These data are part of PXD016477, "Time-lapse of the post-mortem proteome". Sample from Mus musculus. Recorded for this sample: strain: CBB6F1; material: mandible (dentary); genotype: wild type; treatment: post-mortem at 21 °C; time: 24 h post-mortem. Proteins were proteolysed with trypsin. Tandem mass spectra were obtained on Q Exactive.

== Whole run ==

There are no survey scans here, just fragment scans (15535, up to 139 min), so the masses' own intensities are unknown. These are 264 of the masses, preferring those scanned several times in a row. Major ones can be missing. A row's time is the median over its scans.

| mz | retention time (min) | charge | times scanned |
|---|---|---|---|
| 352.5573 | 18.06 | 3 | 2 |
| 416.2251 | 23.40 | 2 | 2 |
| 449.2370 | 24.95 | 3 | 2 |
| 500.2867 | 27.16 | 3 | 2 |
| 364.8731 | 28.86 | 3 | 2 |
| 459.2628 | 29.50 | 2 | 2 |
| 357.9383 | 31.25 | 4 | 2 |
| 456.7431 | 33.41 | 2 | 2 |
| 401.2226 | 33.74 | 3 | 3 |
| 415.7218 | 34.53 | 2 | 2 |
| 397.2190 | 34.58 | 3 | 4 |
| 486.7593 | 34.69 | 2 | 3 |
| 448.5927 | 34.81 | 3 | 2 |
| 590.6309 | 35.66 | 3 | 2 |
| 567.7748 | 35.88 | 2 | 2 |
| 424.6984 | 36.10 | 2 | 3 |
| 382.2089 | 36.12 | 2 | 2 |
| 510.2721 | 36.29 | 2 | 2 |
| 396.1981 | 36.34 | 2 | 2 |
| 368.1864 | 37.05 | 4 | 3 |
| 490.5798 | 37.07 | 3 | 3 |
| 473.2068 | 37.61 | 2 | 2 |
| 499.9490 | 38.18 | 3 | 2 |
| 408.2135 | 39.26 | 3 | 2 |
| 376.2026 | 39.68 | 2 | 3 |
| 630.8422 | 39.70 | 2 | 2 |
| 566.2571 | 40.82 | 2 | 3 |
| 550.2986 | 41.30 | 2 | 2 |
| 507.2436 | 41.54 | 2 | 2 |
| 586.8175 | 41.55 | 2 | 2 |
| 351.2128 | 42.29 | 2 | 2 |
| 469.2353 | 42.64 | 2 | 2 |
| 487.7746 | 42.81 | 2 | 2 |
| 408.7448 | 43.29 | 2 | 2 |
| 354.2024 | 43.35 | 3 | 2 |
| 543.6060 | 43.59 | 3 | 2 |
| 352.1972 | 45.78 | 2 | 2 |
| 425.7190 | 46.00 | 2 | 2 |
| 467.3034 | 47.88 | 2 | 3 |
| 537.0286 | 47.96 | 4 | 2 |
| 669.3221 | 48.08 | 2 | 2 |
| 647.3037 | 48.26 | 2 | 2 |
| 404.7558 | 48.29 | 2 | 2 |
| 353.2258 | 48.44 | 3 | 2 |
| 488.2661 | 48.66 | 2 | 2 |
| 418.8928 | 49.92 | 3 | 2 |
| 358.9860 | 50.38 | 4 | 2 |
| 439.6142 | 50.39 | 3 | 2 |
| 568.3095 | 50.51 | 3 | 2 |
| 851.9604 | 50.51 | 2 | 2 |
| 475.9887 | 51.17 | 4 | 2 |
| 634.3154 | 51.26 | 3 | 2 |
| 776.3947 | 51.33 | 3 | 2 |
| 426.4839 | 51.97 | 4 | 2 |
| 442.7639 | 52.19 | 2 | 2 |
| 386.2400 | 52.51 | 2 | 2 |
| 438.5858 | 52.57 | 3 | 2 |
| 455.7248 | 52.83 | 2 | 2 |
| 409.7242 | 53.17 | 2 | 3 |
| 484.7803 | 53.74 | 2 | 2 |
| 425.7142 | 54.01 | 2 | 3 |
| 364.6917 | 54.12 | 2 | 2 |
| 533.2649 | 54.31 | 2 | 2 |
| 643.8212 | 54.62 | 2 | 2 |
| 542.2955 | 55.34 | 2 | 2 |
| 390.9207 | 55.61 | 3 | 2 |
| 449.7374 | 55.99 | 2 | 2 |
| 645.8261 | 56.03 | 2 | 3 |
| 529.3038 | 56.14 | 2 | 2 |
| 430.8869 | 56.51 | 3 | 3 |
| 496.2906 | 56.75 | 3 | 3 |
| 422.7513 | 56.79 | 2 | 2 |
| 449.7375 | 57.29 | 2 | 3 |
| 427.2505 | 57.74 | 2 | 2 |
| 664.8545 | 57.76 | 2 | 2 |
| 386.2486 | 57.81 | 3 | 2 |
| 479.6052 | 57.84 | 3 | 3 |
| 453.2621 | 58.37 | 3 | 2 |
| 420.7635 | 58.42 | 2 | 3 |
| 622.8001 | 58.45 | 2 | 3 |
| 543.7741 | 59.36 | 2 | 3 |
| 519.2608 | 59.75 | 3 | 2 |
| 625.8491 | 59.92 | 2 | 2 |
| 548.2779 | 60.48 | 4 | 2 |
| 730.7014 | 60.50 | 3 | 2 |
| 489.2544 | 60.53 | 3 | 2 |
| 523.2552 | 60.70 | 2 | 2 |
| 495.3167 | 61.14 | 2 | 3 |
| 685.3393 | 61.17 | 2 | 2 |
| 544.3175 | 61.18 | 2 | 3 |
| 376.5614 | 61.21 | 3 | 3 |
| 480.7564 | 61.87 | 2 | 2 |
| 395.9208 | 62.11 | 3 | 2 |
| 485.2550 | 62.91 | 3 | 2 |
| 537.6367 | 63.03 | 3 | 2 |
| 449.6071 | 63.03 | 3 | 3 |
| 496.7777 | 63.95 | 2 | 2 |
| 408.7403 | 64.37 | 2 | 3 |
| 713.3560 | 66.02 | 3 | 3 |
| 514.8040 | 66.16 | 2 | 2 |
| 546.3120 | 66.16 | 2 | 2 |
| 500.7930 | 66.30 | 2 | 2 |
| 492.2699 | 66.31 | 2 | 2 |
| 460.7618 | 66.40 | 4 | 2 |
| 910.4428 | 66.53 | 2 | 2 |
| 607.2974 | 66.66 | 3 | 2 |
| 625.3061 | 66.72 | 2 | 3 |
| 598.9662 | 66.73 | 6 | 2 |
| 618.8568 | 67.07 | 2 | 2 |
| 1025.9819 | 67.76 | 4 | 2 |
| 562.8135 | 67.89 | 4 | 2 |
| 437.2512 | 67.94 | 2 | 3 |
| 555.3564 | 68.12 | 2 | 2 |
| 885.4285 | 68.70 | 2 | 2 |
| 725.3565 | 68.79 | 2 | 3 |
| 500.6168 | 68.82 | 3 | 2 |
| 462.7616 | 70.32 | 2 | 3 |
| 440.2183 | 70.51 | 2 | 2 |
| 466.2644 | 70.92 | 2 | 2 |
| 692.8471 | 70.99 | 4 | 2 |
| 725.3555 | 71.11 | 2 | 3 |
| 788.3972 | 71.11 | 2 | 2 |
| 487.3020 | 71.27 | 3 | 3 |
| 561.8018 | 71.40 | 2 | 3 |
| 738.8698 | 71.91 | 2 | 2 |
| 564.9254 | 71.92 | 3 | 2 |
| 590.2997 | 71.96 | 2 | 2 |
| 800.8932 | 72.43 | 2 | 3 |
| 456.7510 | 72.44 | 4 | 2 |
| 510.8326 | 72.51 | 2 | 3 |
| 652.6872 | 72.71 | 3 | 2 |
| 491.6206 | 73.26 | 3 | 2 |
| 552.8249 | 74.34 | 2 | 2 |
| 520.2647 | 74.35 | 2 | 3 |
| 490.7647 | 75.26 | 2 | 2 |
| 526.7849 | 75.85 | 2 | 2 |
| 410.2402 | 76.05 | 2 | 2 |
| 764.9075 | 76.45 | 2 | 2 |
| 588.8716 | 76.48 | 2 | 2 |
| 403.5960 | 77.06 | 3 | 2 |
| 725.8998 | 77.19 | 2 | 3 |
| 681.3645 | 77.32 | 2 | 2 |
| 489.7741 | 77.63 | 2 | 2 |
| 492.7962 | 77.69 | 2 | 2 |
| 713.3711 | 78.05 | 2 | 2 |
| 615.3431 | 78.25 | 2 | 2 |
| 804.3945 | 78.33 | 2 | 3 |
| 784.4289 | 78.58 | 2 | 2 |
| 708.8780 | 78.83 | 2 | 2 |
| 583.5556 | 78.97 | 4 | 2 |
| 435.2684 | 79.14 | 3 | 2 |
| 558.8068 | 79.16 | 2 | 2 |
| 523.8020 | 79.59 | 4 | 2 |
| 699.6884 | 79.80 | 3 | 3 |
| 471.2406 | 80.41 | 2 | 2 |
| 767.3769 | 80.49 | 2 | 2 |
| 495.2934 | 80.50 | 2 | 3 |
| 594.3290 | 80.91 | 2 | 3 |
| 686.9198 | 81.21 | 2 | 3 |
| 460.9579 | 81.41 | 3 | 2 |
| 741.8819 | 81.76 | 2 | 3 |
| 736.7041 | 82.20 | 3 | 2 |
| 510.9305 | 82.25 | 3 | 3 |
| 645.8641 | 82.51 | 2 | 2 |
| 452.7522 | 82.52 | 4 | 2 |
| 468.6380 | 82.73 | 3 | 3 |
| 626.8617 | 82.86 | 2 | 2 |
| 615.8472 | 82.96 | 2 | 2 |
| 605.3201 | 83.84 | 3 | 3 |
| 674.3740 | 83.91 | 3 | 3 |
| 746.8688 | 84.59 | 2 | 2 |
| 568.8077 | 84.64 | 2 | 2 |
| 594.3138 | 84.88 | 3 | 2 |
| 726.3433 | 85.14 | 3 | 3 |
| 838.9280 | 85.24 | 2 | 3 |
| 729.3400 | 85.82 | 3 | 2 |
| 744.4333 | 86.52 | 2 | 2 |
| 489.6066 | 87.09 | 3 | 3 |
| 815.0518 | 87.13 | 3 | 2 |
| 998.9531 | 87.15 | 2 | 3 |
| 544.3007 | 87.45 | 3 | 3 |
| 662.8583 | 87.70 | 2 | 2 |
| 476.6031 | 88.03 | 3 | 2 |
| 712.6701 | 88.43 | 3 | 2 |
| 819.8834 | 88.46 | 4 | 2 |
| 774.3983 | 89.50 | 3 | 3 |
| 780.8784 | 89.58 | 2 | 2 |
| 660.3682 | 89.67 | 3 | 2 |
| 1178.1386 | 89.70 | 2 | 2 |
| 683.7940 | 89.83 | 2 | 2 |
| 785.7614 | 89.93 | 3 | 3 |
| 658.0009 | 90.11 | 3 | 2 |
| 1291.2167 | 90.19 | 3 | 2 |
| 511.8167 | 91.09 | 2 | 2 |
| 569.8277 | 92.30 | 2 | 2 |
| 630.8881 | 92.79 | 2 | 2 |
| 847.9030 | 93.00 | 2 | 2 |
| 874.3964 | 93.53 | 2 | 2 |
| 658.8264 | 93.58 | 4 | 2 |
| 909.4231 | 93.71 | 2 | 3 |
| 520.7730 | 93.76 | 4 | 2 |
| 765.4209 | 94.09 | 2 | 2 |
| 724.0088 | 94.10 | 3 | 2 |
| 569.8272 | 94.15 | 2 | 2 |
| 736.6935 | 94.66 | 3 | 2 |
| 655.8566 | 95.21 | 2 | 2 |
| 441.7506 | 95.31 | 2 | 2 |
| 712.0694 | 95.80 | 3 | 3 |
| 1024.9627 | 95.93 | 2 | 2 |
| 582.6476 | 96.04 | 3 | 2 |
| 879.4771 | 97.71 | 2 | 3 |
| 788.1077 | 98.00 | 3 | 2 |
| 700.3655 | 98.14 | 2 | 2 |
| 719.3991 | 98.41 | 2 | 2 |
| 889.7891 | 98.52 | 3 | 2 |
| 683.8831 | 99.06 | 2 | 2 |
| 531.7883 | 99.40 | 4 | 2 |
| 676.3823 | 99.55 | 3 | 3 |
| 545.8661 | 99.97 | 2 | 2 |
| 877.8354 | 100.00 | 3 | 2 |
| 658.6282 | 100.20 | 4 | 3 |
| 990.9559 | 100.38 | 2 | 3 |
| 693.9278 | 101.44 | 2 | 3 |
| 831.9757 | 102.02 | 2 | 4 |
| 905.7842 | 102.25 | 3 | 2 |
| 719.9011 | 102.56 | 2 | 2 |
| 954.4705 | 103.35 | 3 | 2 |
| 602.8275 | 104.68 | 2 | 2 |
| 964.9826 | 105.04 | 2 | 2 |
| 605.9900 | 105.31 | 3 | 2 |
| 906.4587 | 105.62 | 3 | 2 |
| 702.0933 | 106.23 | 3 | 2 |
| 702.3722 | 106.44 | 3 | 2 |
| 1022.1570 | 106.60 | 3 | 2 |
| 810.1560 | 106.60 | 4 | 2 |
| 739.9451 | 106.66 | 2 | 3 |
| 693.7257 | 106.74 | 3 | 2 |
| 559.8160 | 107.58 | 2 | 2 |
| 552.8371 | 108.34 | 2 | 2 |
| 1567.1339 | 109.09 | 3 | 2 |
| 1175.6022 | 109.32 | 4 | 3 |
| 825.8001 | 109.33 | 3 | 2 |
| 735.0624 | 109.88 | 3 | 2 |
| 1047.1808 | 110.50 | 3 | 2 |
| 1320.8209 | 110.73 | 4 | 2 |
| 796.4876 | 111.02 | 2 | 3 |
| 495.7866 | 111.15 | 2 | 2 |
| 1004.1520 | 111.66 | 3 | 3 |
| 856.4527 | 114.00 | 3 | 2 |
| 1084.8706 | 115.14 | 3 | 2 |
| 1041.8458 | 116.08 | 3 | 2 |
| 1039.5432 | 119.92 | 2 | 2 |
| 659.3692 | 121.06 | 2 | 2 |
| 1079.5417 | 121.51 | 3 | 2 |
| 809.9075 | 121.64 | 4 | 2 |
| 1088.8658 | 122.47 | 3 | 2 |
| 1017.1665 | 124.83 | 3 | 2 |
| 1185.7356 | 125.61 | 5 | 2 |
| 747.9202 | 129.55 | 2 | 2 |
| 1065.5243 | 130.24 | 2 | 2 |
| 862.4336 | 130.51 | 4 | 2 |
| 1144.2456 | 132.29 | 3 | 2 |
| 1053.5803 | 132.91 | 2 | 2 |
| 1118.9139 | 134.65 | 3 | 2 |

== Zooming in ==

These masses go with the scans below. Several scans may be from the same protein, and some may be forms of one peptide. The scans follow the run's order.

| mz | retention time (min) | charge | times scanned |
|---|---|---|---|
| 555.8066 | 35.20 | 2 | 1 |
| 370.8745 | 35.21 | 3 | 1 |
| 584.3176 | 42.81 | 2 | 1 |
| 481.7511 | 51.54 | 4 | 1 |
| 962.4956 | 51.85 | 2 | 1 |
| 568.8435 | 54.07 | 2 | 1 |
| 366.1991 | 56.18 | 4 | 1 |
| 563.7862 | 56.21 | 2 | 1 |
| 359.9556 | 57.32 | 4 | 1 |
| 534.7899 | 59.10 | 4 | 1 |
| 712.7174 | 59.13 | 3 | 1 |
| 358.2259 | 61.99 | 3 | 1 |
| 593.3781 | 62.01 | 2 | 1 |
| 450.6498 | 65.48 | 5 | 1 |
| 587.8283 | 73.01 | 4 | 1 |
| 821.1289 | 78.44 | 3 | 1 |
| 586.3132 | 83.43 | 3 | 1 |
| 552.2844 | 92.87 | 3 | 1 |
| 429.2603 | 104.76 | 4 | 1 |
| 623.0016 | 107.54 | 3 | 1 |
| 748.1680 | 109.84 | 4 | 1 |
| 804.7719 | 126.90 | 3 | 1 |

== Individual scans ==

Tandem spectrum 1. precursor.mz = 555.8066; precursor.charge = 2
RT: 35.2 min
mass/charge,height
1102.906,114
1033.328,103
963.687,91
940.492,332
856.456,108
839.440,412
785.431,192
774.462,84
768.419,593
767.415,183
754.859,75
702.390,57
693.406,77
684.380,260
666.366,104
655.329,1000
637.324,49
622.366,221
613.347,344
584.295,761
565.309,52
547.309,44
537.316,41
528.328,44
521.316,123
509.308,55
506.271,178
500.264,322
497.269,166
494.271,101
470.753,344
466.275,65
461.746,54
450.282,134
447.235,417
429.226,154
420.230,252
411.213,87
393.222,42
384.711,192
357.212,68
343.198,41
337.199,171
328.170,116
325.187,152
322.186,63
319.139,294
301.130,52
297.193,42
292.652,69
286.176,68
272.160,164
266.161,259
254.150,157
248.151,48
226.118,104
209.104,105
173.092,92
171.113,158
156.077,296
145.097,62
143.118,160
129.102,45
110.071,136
What each peak is: y1 +H 156.077, y2 +Y 319.139, y3 +K 447.235, y4 +H 584.295, y5 +A 655.329, y5 2+ 328.170, y6 +L 768.419, y6 2+ 384.711, y7 2+ +A 420.230, y8 +T 940.492, y8 2+ 470.753, y9 2+ +A 506.271, b2 +VA 171.113, b3 +T 272.160, b4 +A 343.198, y2-H2O 301.130, y3-H2O 429.226, y8-H2O 2+ 461.746, y9-H2O 2+ 497.269, b3-H2O 254.150, b4-H2O 325.187, b6-H2O 509.308, b8-H2O 774.462, a2 143.118, int AT-CO 145.097, int AT 173.092, int AH 209.104, int HK 266.161, int TAL 286.176, int LAH 322.186, int AHK 337.199, int ATAL 357.212, int ALAH 393.222, int LAHK 450.282, int AHKY 500.264, Imm-H 110.071
Best candidate: VATALAHKYH
Assignment confidence: secure
From: Hemoglobin subunit beta-1 (Hbb-b1, P02088) (or a close relative)

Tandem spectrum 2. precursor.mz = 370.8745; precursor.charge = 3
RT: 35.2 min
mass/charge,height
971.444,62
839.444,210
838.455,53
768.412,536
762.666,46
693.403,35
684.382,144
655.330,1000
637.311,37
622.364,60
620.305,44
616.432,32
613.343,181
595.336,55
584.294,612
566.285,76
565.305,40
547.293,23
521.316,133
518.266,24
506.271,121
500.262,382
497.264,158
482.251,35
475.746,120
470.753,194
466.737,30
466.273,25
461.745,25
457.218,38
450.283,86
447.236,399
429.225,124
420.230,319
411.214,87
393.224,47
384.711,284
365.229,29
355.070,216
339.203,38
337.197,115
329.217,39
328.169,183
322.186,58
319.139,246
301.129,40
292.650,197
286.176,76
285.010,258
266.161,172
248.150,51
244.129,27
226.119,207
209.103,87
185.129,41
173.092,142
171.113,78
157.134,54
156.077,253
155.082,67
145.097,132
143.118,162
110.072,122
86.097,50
Same neutral mass as scan 1, in a different charge state and at about the same time. The peaks in common include scan 1's y4, y5, y5 2+, y6, y6 2+, y7 2+, y8 2+ and y9 2+.
What each peak is: y1 +H 156.077, y2 +Y 319.139, y3 +K 447.236, y4 +H 584.294, y4 2+ 292.650, y5 +A 655.330, y5 2+ 328.169, y6 +L 768.412, y6 2+ 384.711, y7 +A 839.444, y7 2+ 420.230, y8 2+ +T 470.753, y9 2+ +A 506.271, b2 +VA 171.113, y2-H2O 301.129, y3-H2O 429.225, y4-H2O 566.285, y8-H2O 2+ 461.745, y9-H2O 2+ 497.264, a2 143.118, int AT-CO 145.097, int AT-H2O 155.082, int AL-CO 157.134, int AT 173.092, int AL 185.129, int AH 209.103, int ATA-H2O 226.119, int ATA 244.129, int HK 266.161, int TAL 286.176, int LAH 322.186, int AHK 337.197, int ALAH 393.224, int LAHK 450.283, int AHKY 500.262, Imm-L/I 86.097, Imm-H 110.072
Best candidate: VATALAHKYH
Assignment confidence: secure
From: Hemoglobin subunit beta-1 (Hbb-b1, P02088) (or a close relative)

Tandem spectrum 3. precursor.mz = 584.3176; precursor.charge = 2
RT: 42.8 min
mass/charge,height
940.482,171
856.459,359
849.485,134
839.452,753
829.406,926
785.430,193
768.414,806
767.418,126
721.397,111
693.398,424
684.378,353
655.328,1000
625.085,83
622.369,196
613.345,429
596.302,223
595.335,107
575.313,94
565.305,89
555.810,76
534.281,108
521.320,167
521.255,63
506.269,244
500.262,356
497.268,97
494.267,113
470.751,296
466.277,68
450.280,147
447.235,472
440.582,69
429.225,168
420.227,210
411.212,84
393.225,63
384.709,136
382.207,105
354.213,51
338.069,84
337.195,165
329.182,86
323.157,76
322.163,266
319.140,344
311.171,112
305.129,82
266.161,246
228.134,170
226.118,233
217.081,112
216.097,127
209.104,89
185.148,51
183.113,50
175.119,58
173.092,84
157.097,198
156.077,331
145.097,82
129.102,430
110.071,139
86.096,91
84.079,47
Compared with scan 2, the neutral mass is about 57.02 Da heavier. The peaks in common include that scan's y3, y5, y6, y6 2+, y7, y7 2+, y8 2+ and y9 2+. Moved by the same mass: that scan's b2 to 228.134 (b3 here).
What each peak is: y1 +H 156.077, y2 +Y 319.140, y3 +K 447.235, y5 +AH 655.328, y6 +L 768.414, y6 2+ 384.709, y7 +A 839.452, y7 2+ 420.227, y8 2+ +T 470.751, y9 2+ +A 506.269, y10 2+ +V 555.810, b2 +GV 157.097, b3 +A 228.134, b4 +T 329.182, b8 721.397, b9 +K 849.485, y3-H2O 429.225, y9-H2O 2+ 497.268, b4-H2O 311.171, b5-H2O 382.207, a2 129.102, parent-H2O 2+ 575.313, int AT-CO 145.097, int AT 173.092, int AH 209.104, int HK 266.161, int AHK 337.195, int ALAH 393.225, int LAHK 450.280, int AHKY 500.262, Imm-K-NH3 84.079, Imm-L/I 86.096, Imm-H 110.071
Best candidate: GVATALAHKYH
Assignment confidence: secure
From: Hemoglobin subunit beta-1 (Hbb-b1, P02088) (or a close relative)

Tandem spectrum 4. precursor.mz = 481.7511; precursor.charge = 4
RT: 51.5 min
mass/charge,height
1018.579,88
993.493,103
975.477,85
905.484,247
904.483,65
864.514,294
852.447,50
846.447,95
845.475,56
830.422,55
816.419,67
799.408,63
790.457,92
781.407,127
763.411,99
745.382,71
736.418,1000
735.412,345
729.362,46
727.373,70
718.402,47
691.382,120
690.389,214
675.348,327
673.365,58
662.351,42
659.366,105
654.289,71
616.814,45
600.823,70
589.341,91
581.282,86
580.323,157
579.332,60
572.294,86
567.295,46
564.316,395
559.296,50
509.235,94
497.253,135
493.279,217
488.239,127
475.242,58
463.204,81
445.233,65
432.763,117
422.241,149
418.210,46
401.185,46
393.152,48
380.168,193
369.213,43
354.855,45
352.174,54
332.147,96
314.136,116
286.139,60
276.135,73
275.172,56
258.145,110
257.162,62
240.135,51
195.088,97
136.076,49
What each peak is: y2 +QK 275.172, y3 +F 422.241, y4 +A 493.279, y5 +A 564.316, y7 +AQ 763.411, b2 +GH 195.088, b3 +H 332.147, b4 +L 445.233, b7 +GKD 745.382, b9 +FT 993.493, b9 2+ 497.253, b12 2+ +PAA 616.814, y2-H2O 257.162, y2-NH3 258.145, y6-NH3 675.348, b3-H2O 314.136, b7-H2O 727.373, b9-H2O 975.477, b9-H2O 2+ 488.239, b11-H2O 2+ 572.294, b16-H2O 2+ 816.419, int PAA 240.135, int QAAF 418.210
Best candidate: GHHLGKDFTPAAQAAFQK
Assignment confidence: secure
From: Hemoglobin subunit beta-1 (Hbb-b1, P02088) (or a close relative)

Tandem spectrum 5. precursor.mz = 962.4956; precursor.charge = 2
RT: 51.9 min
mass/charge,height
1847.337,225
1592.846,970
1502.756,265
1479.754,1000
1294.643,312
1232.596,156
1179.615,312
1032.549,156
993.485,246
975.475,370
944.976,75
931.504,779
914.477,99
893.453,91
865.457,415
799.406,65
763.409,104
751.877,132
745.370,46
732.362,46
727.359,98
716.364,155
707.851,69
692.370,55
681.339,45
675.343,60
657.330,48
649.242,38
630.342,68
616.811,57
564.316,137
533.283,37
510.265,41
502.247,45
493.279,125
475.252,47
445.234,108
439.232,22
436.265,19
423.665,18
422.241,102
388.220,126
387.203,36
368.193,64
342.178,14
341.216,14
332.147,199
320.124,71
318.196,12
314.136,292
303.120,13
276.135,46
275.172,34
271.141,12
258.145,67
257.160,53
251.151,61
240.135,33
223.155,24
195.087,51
The same neutral mass as scan 4, at another charge and at about the same time. Recurring here: scan 4's b7, b9, b12 2+, y2, y3, y4, y5 and y7.
What each peak is: y2 +QK 275.172, y3 +F 422.241, y4 +A 493.279, y5 +A 564.316, y6 +Q 692.370, y7 +A 763.409, y9 +PA 931.504, y10 +T 1032.549, y11 +F 1179.615, y12 +D 1294.643, y14 +GK 1479.754, y15 +L 1592.846, y16 2+ +H 865.457, b2 +GH 195.087, b3 +H 332.147, b4 +L 445.234, b5 +G 502.247, b6 +K 630.342, b7 +D 745.370, b9 +FT 993.485, b12 +PAA 1232.596, b12 2+ 616.811, b14 2+ +QA 716.364, b15 +A 1502.756, b15 2+ 751.877, y2-H2O 257.160, y2-NH3 258.145, y6-NH3 675.343, y9-NH3 914.477, b3-H2O 314.136, b7-H2O 727.359, b9-H2O 975.475, b14-NH3 2+ 707.851, int HL-CO 223.155, int PAA 240.135, int HL 251.151, int AAQ 271.141, int FQ 276.135, int AAQA 342.178, int PAAQ 368.193, int HLGK 436.265, int PAAQA 439.232, int PAAQAA 510.265
Best candidate: GHHLGKDFTPAAQAAFQK
Assignment confidence: secure
From: Hemoglobin subunit beta-1 (Hbb-b1, P02088) (or a close relative)

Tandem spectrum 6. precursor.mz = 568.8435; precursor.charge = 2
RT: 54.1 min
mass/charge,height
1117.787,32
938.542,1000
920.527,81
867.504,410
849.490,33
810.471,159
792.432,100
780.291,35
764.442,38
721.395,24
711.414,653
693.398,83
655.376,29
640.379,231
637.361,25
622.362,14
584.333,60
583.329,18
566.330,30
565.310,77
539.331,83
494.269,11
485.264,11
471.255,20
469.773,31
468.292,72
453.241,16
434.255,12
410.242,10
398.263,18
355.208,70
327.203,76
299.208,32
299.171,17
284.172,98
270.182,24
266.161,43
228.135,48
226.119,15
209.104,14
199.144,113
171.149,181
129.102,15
What each peak is: y2 +HK 284.172, y3 +A 355.208, y4 +L 468.292, y5 +A 539.331, y6 +T 640.379, y7 +A 711.414, y9 +GV 867.504, y9 2+ 434.255, y10 +A 938.542, y10 2+ 469.773, b2 +VV 199.144, b3 +A 270.182, b4 +G 327.203, y1-H2O 129.102, y2-H2O 266.161, y6-H2O 622.362, y7-H2O 693.398, y9-H2O 849.490, y10-H2O 920.527, a2 171.149, a4 299.208, int AH 209.104, int VAG 228.135, int AGVA 299.171
Best candidate: VVAGVATALAHK
Assignment confidence: secure
From: Hemoglobin subunit beta-1 (Hbb-b1, P02088) (or a close relative)

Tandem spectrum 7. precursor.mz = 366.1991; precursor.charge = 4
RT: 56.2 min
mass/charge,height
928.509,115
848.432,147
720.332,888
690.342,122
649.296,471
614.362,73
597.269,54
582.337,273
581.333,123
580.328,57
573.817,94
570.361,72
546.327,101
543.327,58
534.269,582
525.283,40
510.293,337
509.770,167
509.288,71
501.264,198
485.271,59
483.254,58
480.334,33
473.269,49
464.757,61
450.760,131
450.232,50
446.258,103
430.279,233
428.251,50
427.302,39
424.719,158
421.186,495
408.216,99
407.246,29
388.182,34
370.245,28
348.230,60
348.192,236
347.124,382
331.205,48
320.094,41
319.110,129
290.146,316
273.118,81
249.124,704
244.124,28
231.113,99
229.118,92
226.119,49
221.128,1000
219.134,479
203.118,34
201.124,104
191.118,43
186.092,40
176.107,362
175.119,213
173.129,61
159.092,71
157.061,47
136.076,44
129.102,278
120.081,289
What each peak is: y1 +R 175.119, y2 +D 290.146, y3 +M 421.186, y4 +L 534.269, y5 +D 649.296, y6 +A 720.332, y7 +K 848.432, y7 2+ 424.719, y9 2+ +GL 509.770, y10 2+ +K 573.817, y12 3+ +SD 450.232, b2 +LS 201.124, b5 +DKG 501.264, b8 2+ +LKA 407.246, b9 +D 928.509, b9 2+ 464.757, y2-NH3 273.118, b5-H2O 483.254, a2 173.129, a5 473.269, int GLKA 370.245, int SDKG 388.182, int KGLK 427.302, int LKAD 428.251
Best candidate: LSDKGLKADLMDR
Assignment confidence: secure
From: Heterogeneous nuclear ribonucleoprotein U (Hnrnpu, Q8VEK3)

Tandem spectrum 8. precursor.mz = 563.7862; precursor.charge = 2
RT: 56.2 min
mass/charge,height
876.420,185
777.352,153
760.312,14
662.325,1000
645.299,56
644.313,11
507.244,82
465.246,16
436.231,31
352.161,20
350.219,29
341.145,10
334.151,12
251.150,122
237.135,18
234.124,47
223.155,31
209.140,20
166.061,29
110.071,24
What each peak is: y3 +NFR 436.231, y5 +PE 662.325, y6 +D 777.352, y7 +V 876.420, y8 2+ +H 507.244, b2 +LH 251.150, b3 +V 350.219, b4 +D 465.246, y5-H2O 644.313, y5-NH3 645.299, a2 223.155, int HV-CO 209.140, int HV 237.135, int PEN 341.145, int HVD 352.161, Imm-H 110.071
Best candidate: LHVDPENFR
Assignment confidence: secure
From: Hemoglobin subunit beta-1 (Hbb-b1, P02088) (or a close relative)

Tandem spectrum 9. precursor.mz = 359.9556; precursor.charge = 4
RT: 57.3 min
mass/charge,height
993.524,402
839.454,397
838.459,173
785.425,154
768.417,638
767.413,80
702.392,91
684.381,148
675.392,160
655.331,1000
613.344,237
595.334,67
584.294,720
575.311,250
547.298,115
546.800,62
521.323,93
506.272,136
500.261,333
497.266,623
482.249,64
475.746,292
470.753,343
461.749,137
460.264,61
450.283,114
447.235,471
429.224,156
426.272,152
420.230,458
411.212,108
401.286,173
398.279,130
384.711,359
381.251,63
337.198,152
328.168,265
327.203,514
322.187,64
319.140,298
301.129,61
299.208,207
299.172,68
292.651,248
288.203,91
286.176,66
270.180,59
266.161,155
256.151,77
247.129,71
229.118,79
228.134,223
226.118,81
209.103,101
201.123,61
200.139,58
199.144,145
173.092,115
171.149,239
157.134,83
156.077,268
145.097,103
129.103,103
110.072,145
Relative to scan 3, the neutral mass is about 269.17 Da heavier. The peaks in common include scan 3's y3, y5, y6, y6 2+, y7, y7 2+, y8 2+ and y9 2+. Shifted by that mass: scan 3's b2 to 426.272 (b5 here).
What each peak is: y1 +H 156.077, y2 +Y 319.140, y3 +K 447.235, y4 +H 584.294, y4 2+ 292.651, y5 +A 655.331, y5 2+ 328.168, y6 +L 768.417, y6 2+ 384.711, y7 +A 839.454, y7 2+ 420.230, y8 2+ +T 470.753, y9 2+ +A 506.272, b2 +VV 199.144, b3 +A 270.180, b4 +G 327.203, b5 +V 426.272, y2-H2O 301.129, y3-H2O 429.224, y8-H2O 2+ 461.749, y9-H2O 993.524, y9-H2O 2+ 497.266, y10-H2O 2+ 546.800, y10-NH3 2+ 547.298, y11-H2O 2+ 575.311, a2 171.149, a4 299.208, a5 398.279, int AT-CO 145.097, int AT 173.092, int AH 209.103, int VAG 228.134, int HK 266.161, int TAL 286.176, int AGVA 299.172, int LAH 322.187, int AHK 337.198, int LAHK 450.283, int AHKY 500.261, Imm-H 110.072
Best candidate: VVAGVATALAHKYH
Assignment confidence: secure
From: Hemoglobin subunit beta-1 (Hbb-b1, P02088) (or a close relative)

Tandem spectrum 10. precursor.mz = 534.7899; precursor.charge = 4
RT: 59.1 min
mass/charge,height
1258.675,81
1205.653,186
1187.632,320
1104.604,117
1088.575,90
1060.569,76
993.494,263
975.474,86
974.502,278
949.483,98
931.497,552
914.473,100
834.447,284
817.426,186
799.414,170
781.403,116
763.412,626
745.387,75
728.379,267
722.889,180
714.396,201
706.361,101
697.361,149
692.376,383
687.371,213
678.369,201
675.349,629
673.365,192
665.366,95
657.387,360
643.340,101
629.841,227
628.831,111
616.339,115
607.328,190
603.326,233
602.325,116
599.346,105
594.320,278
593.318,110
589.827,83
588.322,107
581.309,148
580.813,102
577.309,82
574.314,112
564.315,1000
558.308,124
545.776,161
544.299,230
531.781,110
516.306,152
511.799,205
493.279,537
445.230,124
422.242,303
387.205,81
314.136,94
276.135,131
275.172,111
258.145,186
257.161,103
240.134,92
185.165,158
Compared with scan 5, the neutral mass is about 212.15 Da heavier. The peaks in common include scan 5's y2, y3, y4, y5, y6, y7 and y9. Shifted by that mass, divided by the ion's charge: scan 5's b3 to 544.299 (b5 here), b4 to 657.387 (b6 here), b9 to 1205.653 (b11 here), b12 2+ to 722.889 (b14 2+ here).
What each peak is: y2 +QK 275.172, y3 +F 422.242, y4 +A 493.279, y5 +A 564.315, y6 +Q 692.376, y7 +A 763.412, y8 +A 834.447, y9 +P 931.497, y16 3+ 577.309, b5 544.299, b6 +L 657.387, b10 1104.604, b11 +T 1205.653, b11 2+ 603.326, b13 2+ +PA 687.371, b14 2+ +A 722.889, y2-H2O 257.161, y2-NH3 258.145, y6-NH3 675.349, y8-NH3 817.426, y9-NH3 914.473, y11-H2O 2+ 581.309, b11-H2O 1187.632, b11-H2O 2+ 594.320, b12-NH3 2+ 643.340, b13-H2O 2+ 678.369, a2 185.165, a5 516.306, int PAA 240.134, int FQ 276.135, int LGHH 445.230
Best candidate: VLGHHLGKDFTPAAQAAFQK
Assignment confidence: secure
From: Hemoglobin subunit beta-1 (Hbb-b1, P02088) (or a close relative)

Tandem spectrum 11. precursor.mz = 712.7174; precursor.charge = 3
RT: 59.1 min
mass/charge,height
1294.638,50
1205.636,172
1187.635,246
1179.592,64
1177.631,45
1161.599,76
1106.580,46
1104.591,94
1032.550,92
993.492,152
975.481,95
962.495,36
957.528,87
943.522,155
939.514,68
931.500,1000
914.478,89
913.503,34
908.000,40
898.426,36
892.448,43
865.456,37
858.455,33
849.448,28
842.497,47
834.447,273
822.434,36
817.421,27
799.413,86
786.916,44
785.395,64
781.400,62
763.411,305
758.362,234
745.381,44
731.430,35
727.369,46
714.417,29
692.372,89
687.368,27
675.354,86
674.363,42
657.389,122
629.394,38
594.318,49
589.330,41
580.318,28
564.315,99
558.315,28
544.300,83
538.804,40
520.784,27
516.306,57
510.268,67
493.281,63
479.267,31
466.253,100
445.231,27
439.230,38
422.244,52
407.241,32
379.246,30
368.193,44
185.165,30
The same neutral mass as scan 10, at another charge and at about the same time. Shared peaks include scan 10's b13 2+, y3, y4, y5, y6, y7, y8 and y9.
What each peak is: y3 +FQK 422.244, y4 +A 493.281, y5 +A 564.315, y6 +Q 692.372, y7 +A 763.411, y8 +A 834.447, y9 +P 931.500, y9 2+ 466.253, y10 +T 1032.550, y12 +DF 1294.638, y16 2+ 865.456, y18 2+ +GH 962.495, b4 407.241, b5 +H 544.300, b6 +L 657.389, b8 +GK 842.497, b9 +D 957.528, b9 2+ 479.267, b10 +F 1104.591, b11 +T 1205.636, b13 2+ +PA 687.368, b15 2+ +AQ 786.916, b16 2+ +A 822.434, y6-NH3 675.354, y8-NH3 817.421, y9-NH3 914.478, y11-H2O 1161.599, b9-H2O 939.514, b11-H2O 1187.635, b11-H2O 2+ 594.318, b17-NH3 2+ 849.448, a2 185.165, a4 379.246, a5 516.306, int PAAQ 368.193, int PAAQA 439.230, int LGHH 445.231, int PAAQAA 510.268
Best candidate: VLGHHLGKDFTPAAQAAFQK
Assignment confidence: secure
From: Hemoglobin subunit beta-1 (Hbb-b1, P02088) (or a close relative)

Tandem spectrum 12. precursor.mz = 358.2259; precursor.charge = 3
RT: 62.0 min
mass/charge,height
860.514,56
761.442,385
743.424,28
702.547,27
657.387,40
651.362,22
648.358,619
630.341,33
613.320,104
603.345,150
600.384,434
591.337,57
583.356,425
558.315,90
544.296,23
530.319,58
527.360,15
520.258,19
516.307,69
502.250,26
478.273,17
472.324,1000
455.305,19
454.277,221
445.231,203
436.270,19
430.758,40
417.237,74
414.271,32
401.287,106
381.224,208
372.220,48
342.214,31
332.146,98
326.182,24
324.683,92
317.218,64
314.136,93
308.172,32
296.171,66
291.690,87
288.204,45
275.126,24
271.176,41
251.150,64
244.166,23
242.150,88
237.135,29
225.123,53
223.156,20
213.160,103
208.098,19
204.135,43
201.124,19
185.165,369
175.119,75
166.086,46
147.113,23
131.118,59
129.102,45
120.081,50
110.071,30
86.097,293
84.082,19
What each peak is: y1 +K 147.113, y2 +G 204.135, y3 +L 317.218, y4 +H 454.277, y5 +H 591.337, y5 2+ 296.171, y6 +G 648.358, y6 2+ 324.683, y7 +L 761.442, y7 2+ 381.224, y8 +V 860.514, y8 2+ 430.758, b2 +VI 213.160, y1-H2O 129.102, a2 185.165, int LGH 308.172, int GHH 332.146, int LGHH 445.231, Imm-K-NH3 84.082, Imm-L/I 86.097, Imm-H 110.071
Best candidate: VIVLGHHLGK
Assignment confidence: secure
From: Hemoglobin subunit beta-1 (Hbb-b1, P02088) (or a close relative)

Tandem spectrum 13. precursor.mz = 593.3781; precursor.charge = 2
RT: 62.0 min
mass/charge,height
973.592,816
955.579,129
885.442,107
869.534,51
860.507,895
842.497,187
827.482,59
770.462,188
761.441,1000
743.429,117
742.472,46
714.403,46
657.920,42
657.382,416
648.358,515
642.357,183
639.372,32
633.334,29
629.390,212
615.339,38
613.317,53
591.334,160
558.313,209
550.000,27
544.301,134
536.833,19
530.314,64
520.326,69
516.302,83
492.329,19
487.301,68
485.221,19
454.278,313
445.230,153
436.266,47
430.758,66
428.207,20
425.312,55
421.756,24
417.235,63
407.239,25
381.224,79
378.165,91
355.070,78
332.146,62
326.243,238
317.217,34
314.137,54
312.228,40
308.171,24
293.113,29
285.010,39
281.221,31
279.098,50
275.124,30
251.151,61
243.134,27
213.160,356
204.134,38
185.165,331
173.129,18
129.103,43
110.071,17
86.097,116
Relative to scan 12, the neutral mass is about 113.09 Da heavier. Recurring here: that scan's y3, y4, y5, y6, y7, y7 2+, y8 and y8 2+. Shifted by that mass: scan 12's b2 to 326.243 (b3 here).
What each peak is: y2 +GK 204.134, y3 +L 317.217, y4 +H 454.278, y5 +H 591.334, y6 +G 648.358, y7 +L 761.441, y7 2+ 381.224, y8 +V 860.507, y8 2+ 430.758, y9 +I 973.592, y9 2+ 487.301, y10 2+ +V 536.833, b2 +IV 213.160, b3 +I 326.243, b4 +V 425.312, b8 869.534, b10 2+ +LG 520.326, y1-H2O 129.103, y4-H2O 436.266, a2 185.165, int HL 251.151, int HH 275.124, int LGH 308.171, int VIV 312.228, int GHH 332.146, int VLGH 407.239, int LGHH 445.230, Imm-L/I 86.097, Imm-H 110.071
Best candidate: IVIVLGHHLGK
Assignment confidence: secure
From: Hemoglobin subunit beta-1 (Hbb-b1, P02088) (or a close relative)

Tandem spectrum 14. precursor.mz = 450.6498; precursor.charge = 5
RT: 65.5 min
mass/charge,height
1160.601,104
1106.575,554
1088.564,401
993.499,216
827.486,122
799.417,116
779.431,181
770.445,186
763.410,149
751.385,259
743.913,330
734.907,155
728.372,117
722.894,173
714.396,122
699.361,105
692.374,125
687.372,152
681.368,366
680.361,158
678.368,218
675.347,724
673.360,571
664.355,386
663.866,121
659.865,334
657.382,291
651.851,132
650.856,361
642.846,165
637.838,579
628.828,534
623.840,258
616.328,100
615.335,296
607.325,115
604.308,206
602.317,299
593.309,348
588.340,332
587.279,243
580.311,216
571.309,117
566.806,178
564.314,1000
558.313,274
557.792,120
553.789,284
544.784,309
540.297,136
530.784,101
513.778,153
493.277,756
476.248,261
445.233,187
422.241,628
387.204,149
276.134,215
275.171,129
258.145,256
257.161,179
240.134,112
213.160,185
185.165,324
Against scan 10, the neutral mass is about 113.08 Da heavier. The peaks in common include that scan's y2, y3, y4, y5, y6 and y7. Moved by the same mass, divided by the ion's charge: that scan's b5 to 657.382 (b6 here), b11 2+ to 659.865 (b12 2+ here), b13 2+ to 743.913 (b14 2+ here), b14 2+ to 779.431 (b15 2+ here).
What each peak is: y2 +QK 275.171, y3 +F 422.241, y4 +A 493.277, y5 +A 564.314, y6 +Q 692.374, y7 +A 763.410, b2 +IV 213.160, b6 657.382, b8 +LG 827.486, b12 2+ 659.865, b14 2+ +PA 743.913, b15 2+ +A 779.431, y2-H2O 257.161, y2-NH3 258.145, y4-NH3 476.248, y6-NH3 675.347, b12-H2O 2+ 650.856, b14-H2O 2+ 734.907, a2 185.165, int PAA 240.134, int LGHH 445.233
Best candidate: IVLGHHLGKDFTPAAQAAFQK
Assignment confidence: secure
From: Hemoglobin subunit beta-1 (Hbb-b1, P02088) (or a close relative)

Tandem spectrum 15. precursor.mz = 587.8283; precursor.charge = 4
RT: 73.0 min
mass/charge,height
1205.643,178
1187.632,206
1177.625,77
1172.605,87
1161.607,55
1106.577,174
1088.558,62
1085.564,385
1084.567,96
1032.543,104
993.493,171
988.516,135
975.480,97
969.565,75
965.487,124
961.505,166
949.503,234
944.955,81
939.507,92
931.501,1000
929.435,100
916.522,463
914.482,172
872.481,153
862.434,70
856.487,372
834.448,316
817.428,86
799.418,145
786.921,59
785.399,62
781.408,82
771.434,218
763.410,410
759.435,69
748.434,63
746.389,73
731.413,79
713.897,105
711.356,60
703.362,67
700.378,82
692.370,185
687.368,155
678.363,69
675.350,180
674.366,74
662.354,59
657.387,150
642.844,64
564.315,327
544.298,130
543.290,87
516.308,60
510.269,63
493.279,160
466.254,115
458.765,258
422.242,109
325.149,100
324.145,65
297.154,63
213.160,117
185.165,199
Compared with scan 14, the neutral mass is about 99.07 Da heavier. The peaks in common include scan 14's y3, y4, y5, y6 and y7.
What each peak is: y3 +FQK 422.242, y4 +A 493.279, y5 +A 564.315, y6 +Q 692.370, y7 +A 763.410, y8 +A 834.448, y9 +P 931.501, y9 2+ 466.254, y10 +T 1032.543, b2 +VI 213.160, y6-NH3 675.350, y7-NH3 746.389, y8-NH3 817.428, y9-NH3 914.482, y11-H2O 1161.607, y13-NH3 2+ 703.362, a2 185.165, int PAAQAA 510.269
Best candidate: VIVLGHHLGKDFTPAAQAAFQK
Assignment confidence: probable
From: Hemoglobin subunit beta-1 (Hbb-b1, P02088) (or a close relative)

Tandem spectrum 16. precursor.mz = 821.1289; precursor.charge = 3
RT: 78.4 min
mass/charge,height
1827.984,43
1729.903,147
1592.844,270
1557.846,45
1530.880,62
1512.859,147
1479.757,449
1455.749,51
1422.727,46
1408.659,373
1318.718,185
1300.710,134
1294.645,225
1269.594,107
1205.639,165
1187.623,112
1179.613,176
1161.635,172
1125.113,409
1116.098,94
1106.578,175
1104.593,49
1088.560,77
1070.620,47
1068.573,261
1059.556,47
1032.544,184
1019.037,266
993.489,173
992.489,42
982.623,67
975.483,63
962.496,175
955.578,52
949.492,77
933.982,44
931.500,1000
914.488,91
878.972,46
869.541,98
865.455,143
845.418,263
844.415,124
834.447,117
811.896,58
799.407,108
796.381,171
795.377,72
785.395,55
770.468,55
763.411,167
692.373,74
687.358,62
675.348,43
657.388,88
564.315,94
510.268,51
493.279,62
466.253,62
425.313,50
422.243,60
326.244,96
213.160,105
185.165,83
Compared with scan 15, the neutral mass is about 113.08 Da heavier. Shared peaks include that scan's y4, y5, y6, y7, y8, y9, y9 2+ and y10. Moved by the same mass: that scan's b2 to 326.244 (b3 here).
What each peak is: y3 +FQK 422.243, y4 +A 493.279, y5 +A 564.315, y6 +Q 692.373, y7 +A 763.411, y8 +A 834.447, y9 +P 931.500, y9 2+ 466.253, y10 +T 1032.544, y11 +F 1179.613, y12 +D 1294.645, y13 +K 1422.727, y14 +G 1479.757, y15 +L 1592.844, y16 +H 1729.903, y16 2+ 865.455, y17 2+ +H 933.982, y18 2+ +G 962.496, y19 2+ +L 1019.037, y20 2+ +V 1068.573, y21 2+ +I 1125.113, b2 +IV 213.160, b3 +I 326.244, b4 +V 425.313, b8 869.541, b9 +L 982.623, b14 1530.880, y6-NH3 675.348, y21-H2O 2+ 1116.098, b14-H2O 1512.859, a2 185.165, int PAAQAA 510.268
Best candidate: IVIVLGHHLGKDFTPAAQAAFQK
Assignment confidence: secure
From: Hemoglobin subunit beta-1 (Hbb-b1, P02088) (or a close relative)

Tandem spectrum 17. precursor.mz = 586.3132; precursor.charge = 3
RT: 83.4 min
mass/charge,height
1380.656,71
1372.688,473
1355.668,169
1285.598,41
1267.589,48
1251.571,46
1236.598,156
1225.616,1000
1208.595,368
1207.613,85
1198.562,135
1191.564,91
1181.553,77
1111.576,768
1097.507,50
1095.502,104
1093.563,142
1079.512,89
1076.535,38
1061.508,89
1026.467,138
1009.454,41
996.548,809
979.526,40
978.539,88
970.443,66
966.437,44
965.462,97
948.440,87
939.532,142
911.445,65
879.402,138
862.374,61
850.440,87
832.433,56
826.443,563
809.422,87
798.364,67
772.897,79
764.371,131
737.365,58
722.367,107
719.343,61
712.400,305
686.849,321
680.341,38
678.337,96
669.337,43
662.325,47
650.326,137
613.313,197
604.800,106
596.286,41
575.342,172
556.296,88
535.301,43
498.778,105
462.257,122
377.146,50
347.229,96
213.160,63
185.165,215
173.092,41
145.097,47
What each peak is: y3 +SLK 347.229, y4 +D 462.257, y5 +L 575.342, y6 +H 712.400, y7 +N 826.443, y8 +L 939.532, y9 +G 996.548, y9 2+ 498.778, y10 +D 1111.576, y10 2+ 556.296, y11 +N 1225.616, y11 2+ 613.313, y12 +F 1372.688, y12 2+ 686.849, y13 2+ +A 722.367, y14 2+ +T 772.897, b2 +VI 213.160, y7-NH3 809.422, y9-H2O 978.539, y9-NH3 979.526, y10-H2O 1093.563, y11-H2O 1207.613, y11-NH3 1208.595, y11-NH3 2+ 604.800, y12-NH3 1355.668, y12-NH3 2+ 678.337, y14-NH3 2+ 764.371, a2 185.165, int TA-CO 145.097, int TA 173.092, int FND 377.146
Best candidate: VITAFNDGLNHLDSLK
Assignment confidence: secure
From: Hemoglobin subunit beta-1 (Hbb-b1, P02088) (or a close relative)

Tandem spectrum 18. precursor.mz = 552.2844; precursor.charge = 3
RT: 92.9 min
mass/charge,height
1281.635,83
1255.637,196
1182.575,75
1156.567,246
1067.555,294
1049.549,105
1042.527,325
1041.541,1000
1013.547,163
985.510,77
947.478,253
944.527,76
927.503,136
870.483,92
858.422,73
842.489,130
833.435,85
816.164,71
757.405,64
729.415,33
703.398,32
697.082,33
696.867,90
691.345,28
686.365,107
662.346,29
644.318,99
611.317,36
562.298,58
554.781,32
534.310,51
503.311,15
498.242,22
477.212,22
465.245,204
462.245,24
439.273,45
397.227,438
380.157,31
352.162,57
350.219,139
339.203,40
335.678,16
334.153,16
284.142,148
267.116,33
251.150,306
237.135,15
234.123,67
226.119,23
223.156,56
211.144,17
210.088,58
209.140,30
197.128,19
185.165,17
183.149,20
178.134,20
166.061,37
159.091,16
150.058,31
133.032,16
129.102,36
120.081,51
Relative to scan 8, the neutral mass is about 528.27 Da heavier. Shared peaks include that scan's b2, b3 and b4.
What each peak is: y1 +M 150.058, y6 703.398, b2 +LH 251.150, b3 +V 350.219, b4 +D 465.245, b5 +P 562.298, b6 +E 691.345, b9 2+ +NFR 554.781, b10 2+ +L 611.317, y6-NH3 686.365, y7-NH3 833.435, y8-NH3 947.478, y11-H2O 2+ 644.318, a2 223.156, int HVD 352.162, int PENFRL 757.405, Imm-F 120.081
Best candidate: LHVDPENFRLLGNM
Assignment confidence: secure
From: Hemoglobin subunit beta-1 (Hbb-b1, P02088) (or a close relative)

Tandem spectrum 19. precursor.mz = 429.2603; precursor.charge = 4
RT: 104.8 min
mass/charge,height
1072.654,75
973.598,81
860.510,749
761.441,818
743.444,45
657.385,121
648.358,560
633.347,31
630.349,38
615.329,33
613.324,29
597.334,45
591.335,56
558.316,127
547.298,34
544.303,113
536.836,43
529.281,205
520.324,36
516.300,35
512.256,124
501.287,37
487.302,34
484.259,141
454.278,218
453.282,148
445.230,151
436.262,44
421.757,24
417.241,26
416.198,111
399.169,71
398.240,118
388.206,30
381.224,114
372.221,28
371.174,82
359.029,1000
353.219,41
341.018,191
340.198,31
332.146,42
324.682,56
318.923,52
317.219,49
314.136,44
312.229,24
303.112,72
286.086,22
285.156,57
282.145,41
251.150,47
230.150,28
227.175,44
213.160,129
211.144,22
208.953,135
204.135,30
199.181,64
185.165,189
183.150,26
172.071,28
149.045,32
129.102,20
Relative to scan 13, this peptide measures about 528.27 Da heavier. Shared peaks include that scan's y5, y6, y7, y7 2+, y8, y9, y9 2+ and y10 2+.
What each peak is: y2 +GK 204.135, y3 +L 317.219, y4 +H 454.278, y5 +H 591.335, y6 +G 648.358, y6 2+ 324.682, y7 +L 761.441, y7 2+ 381.224, y8 +V 860.510, y9 +I 973.598, y9 2+ 487.302, y10 +V 1072.654, y10 2+ 536.836, b2 +LL 227.175, b4 +GN 398.240, b5 +M 529.281, y1-H2O 129.102, b5-NH3 512.256, a2 199.181, a5 501.287, int GN 172.071, int IV-CO 185.165, int IV 213.160, int HL 251.150, int LGN 285.156, int GNM 303.112, int VIV 312.229, int GHH 332.146, int LGNM 416.198, int LGHH 445.230
Best candidate: LLGNMIVIVLGHHLGK
Assignment confidence: secure
From: Hemoglobin subunit beta-1 (Hbb-b1, P02088) (or a close relative)

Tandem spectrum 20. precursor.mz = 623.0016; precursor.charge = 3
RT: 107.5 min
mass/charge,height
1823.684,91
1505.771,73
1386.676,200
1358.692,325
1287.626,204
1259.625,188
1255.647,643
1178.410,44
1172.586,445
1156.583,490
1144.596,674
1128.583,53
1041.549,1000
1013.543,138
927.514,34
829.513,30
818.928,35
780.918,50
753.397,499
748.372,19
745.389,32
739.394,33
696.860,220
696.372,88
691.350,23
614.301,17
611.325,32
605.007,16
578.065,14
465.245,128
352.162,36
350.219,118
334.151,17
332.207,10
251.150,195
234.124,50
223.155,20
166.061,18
Relative to scan 18, the neutral mass is about 212.15 Da heavier. The peaks in common include scan 18's b2, b3, b4, b6 and b10 2+.
What each peak is: b2 +LH 251.150, b3 +V 350.219, b4 +D 465.245, b6 +PE 691.350, b10 2+ 611.325, b12 2+ +LG 696.372, b13 +N 1505.771, b13 2+ 753.397, b14 2+ +M 818.928, b3-H2O 332.207, a2 223.155
Best candidate: LHVDPENFRLLGNMIV
Assignment confidence: secure
From: Hemoglobin subunit beta-1 (Hbb-b1, P02088) (or a close relative)

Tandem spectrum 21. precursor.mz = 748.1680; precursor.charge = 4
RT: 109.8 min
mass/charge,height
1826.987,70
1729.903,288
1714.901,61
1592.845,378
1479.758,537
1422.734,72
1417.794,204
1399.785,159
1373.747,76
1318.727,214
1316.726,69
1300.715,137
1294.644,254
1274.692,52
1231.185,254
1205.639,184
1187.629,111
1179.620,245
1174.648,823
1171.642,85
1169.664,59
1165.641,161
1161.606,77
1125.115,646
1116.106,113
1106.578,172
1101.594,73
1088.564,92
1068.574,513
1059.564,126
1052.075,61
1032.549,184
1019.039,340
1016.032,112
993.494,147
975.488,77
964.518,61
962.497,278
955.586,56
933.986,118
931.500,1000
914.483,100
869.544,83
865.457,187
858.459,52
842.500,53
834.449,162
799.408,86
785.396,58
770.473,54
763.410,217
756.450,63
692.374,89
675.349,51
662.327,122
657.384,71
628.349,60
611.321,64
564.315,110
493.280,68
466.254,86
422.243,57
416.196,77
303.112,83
Relative to scan 16, the neutral mass is about 528.28 Da heavier. Shared peaks include scan 16's y15, y16, y16 2+, y17 2+, y18 2+, y19 2+, y20 2+ and y21 2+.
What each peak is: y3 +FQK 422.243, y4 +A 493.280, y5 +A 564.315, y6 +Q 692.374, y7 +A 763.410, y8 +A 834.449, y9 +P 931.500, y9 2+ 466.254, y10 +T 1032.549, y11 +F 1179.620, y12 +D 1294.644, y13 +K 1422.734, y14 +G 1479.758, y15 +L 1592.845, y16 +H 1729.903, y16 2+ 865.457, y17 2+ +H 933.986, y18 2+ +G 962.497, y19 2+ +L 1019.039, y20 2+ +V 1068.574, y21 2+ +I 1125.115, y22 2+ +V 1174.648, y23 2+ +I 1231.185, y6-NH3 675.349, y9-NH3 914.483, y11-H2O 1161.606, y20-H2O 2+ 1059.564, y21-H2O 2+ 1116.106, y22-H2O 2+ 1165.641, int GNM 303.112, int LGNM 416.196
Best candidate: LLGNMIVIVLGHHLGKDFTPAAQAAFQK
Assignment confidence: secure
From: Hemoglobin subunit beta-1 (Hbb-b1, P02088) (or a close relative)

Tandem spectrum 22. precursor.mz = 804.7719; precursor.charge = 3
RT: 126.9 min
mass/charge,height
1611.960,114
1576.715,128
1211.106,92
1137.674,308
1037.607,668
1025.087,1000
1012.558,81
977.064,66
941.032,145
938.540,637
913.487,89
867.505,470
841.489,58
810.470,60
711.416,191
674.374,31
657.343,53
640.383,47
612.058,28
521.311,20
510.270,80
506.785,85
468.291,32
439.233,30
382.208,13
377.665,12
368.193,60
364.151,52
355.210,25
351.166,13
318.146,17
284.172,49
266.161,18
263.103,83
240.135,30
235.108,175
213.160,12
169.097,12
Compared with scan 6, this peptide measures about 1275.62 Da heavier. Recurring here: scan 6's y2, y3, y4, y6, y7, y9 and y10.
What each peak is: y2 +HK 284.172, y3 +A 355.210, y4 +L 468.291, y6 +TA 640.383, y7 +A 711.416, y9 +GV 867.505, y10 +A 938.540, y11 +V 1037.607, y17 2+ 841.489, y19 2+ +AQ 941.032, y21 2+ +PA 1025.087, b2 +DF 263.103, b3 +T 364.151, y2-H2O 266.161, a2 235.108, int PA 169.097, int PAA 240.135, int PAAQ 368.193, int PAAQA 439.233, int PAAQAA 510.270
Best candidate: DFTPAAQAAFQKVVAGVATALAHK
Assignment confidence: secure
From: Hemoglobin subunit beta-1 (Hbb-b1, P02088) (or a close relative)

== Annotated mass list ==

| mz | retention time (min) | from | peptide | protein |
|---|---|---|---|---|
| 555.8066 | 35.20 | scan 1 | VATALAHKYH | Hbb-b1 (or a close relative) |
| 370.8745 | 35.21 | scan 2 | VATALAHKYH | Hbb-b1 (or a close relative) |
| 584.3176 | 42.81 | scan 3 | GVATALAHKYH | Hbb-b1 (or a close relative) |
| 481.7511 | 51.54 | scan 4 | GHHLGKDFTPAAQAAFQK | Hbb-b1 (or a close relative) |
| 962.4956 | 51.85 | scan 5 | GHHLGKDFTPAAQAAFQK | Hbb-b1 (or a close relative) |
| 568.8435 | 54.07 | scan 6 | VVAGVATALAHK | Hbb-b1 (or a close relative) |
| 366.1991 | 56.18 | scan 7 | LSDKGLKADLMDR | Hnrnpu |
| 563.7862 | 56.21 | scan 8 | LHVDPENFR | Hbb-b1 (or a close relative) |
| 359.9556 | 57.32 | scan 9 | VVAGVATALAHKYH | Hbb-b1 (or a close relative) |
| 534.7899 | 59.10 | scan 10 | VLGHHLGKDFTPAAQAAFQK | Hbb-b1 (or a close relative) |
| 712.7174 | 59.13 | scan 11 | VLGHHLGKDFTPAAQAAFQK | Hbb-b1 (or a close relative) |
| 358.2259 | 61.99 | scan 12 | VIVLGHHLGK | Hbb-b1 (or a close relative) |
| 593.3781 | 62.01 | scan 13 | IVIVLGHHLGK | Hbb-b1 (or a close relative) |
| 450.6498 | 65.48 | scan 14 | IVLGHHLGKDFTPAAQAAFQK | Hbb-b1 (or a close relative) |
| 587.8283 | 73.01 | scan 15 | VIVLGHHLGKDFTPAAQAAFQK | Hbb-b1 (or a close relative) |
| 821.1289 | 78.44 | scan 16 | IVIVLGHHLGKDFTPAAQAAFQK | Hbb-b1 (or a close relative) |
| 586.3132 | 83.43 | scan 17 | VITAFNDGLNHLDSLK | Hbb-b1 (or a close relative) |
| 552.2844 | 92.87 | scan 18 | LHVDPENFRLLGNM | Hbb-b1 (or a close relative) |
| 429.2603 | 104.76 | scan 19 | LLGNMIVIVLGHHLGK | Hbb-b1 (or a close relative) |
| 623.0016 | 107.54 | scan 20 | LHVDPENFRLLGNMIV | Hbb-b1 (or a close relative) |
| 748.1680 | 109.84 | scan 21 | LLGNMIVIVLGHHLGKDFTPAAQAAFQK | Hbb-b1 (or a close relative) |
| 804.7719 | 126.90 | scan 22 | DFTPAAQAAFQKVVAGVATALAHK | Hbb-b1 (or a close relative) |

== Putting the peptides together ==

- Scans 1, 2, 3, 4, 5, 6, 8, 9, 10, 11, 12, 13, 14, 15, 16, 17, 18, 19, 20, 21 and 22: 18 peptides of Hemoglobin subunit beta-1 (Hbb-b1, P02088). These scans cover residues 68-83 and 97-147 of its 147 residues. 13 of the peptides could also come from a close relative.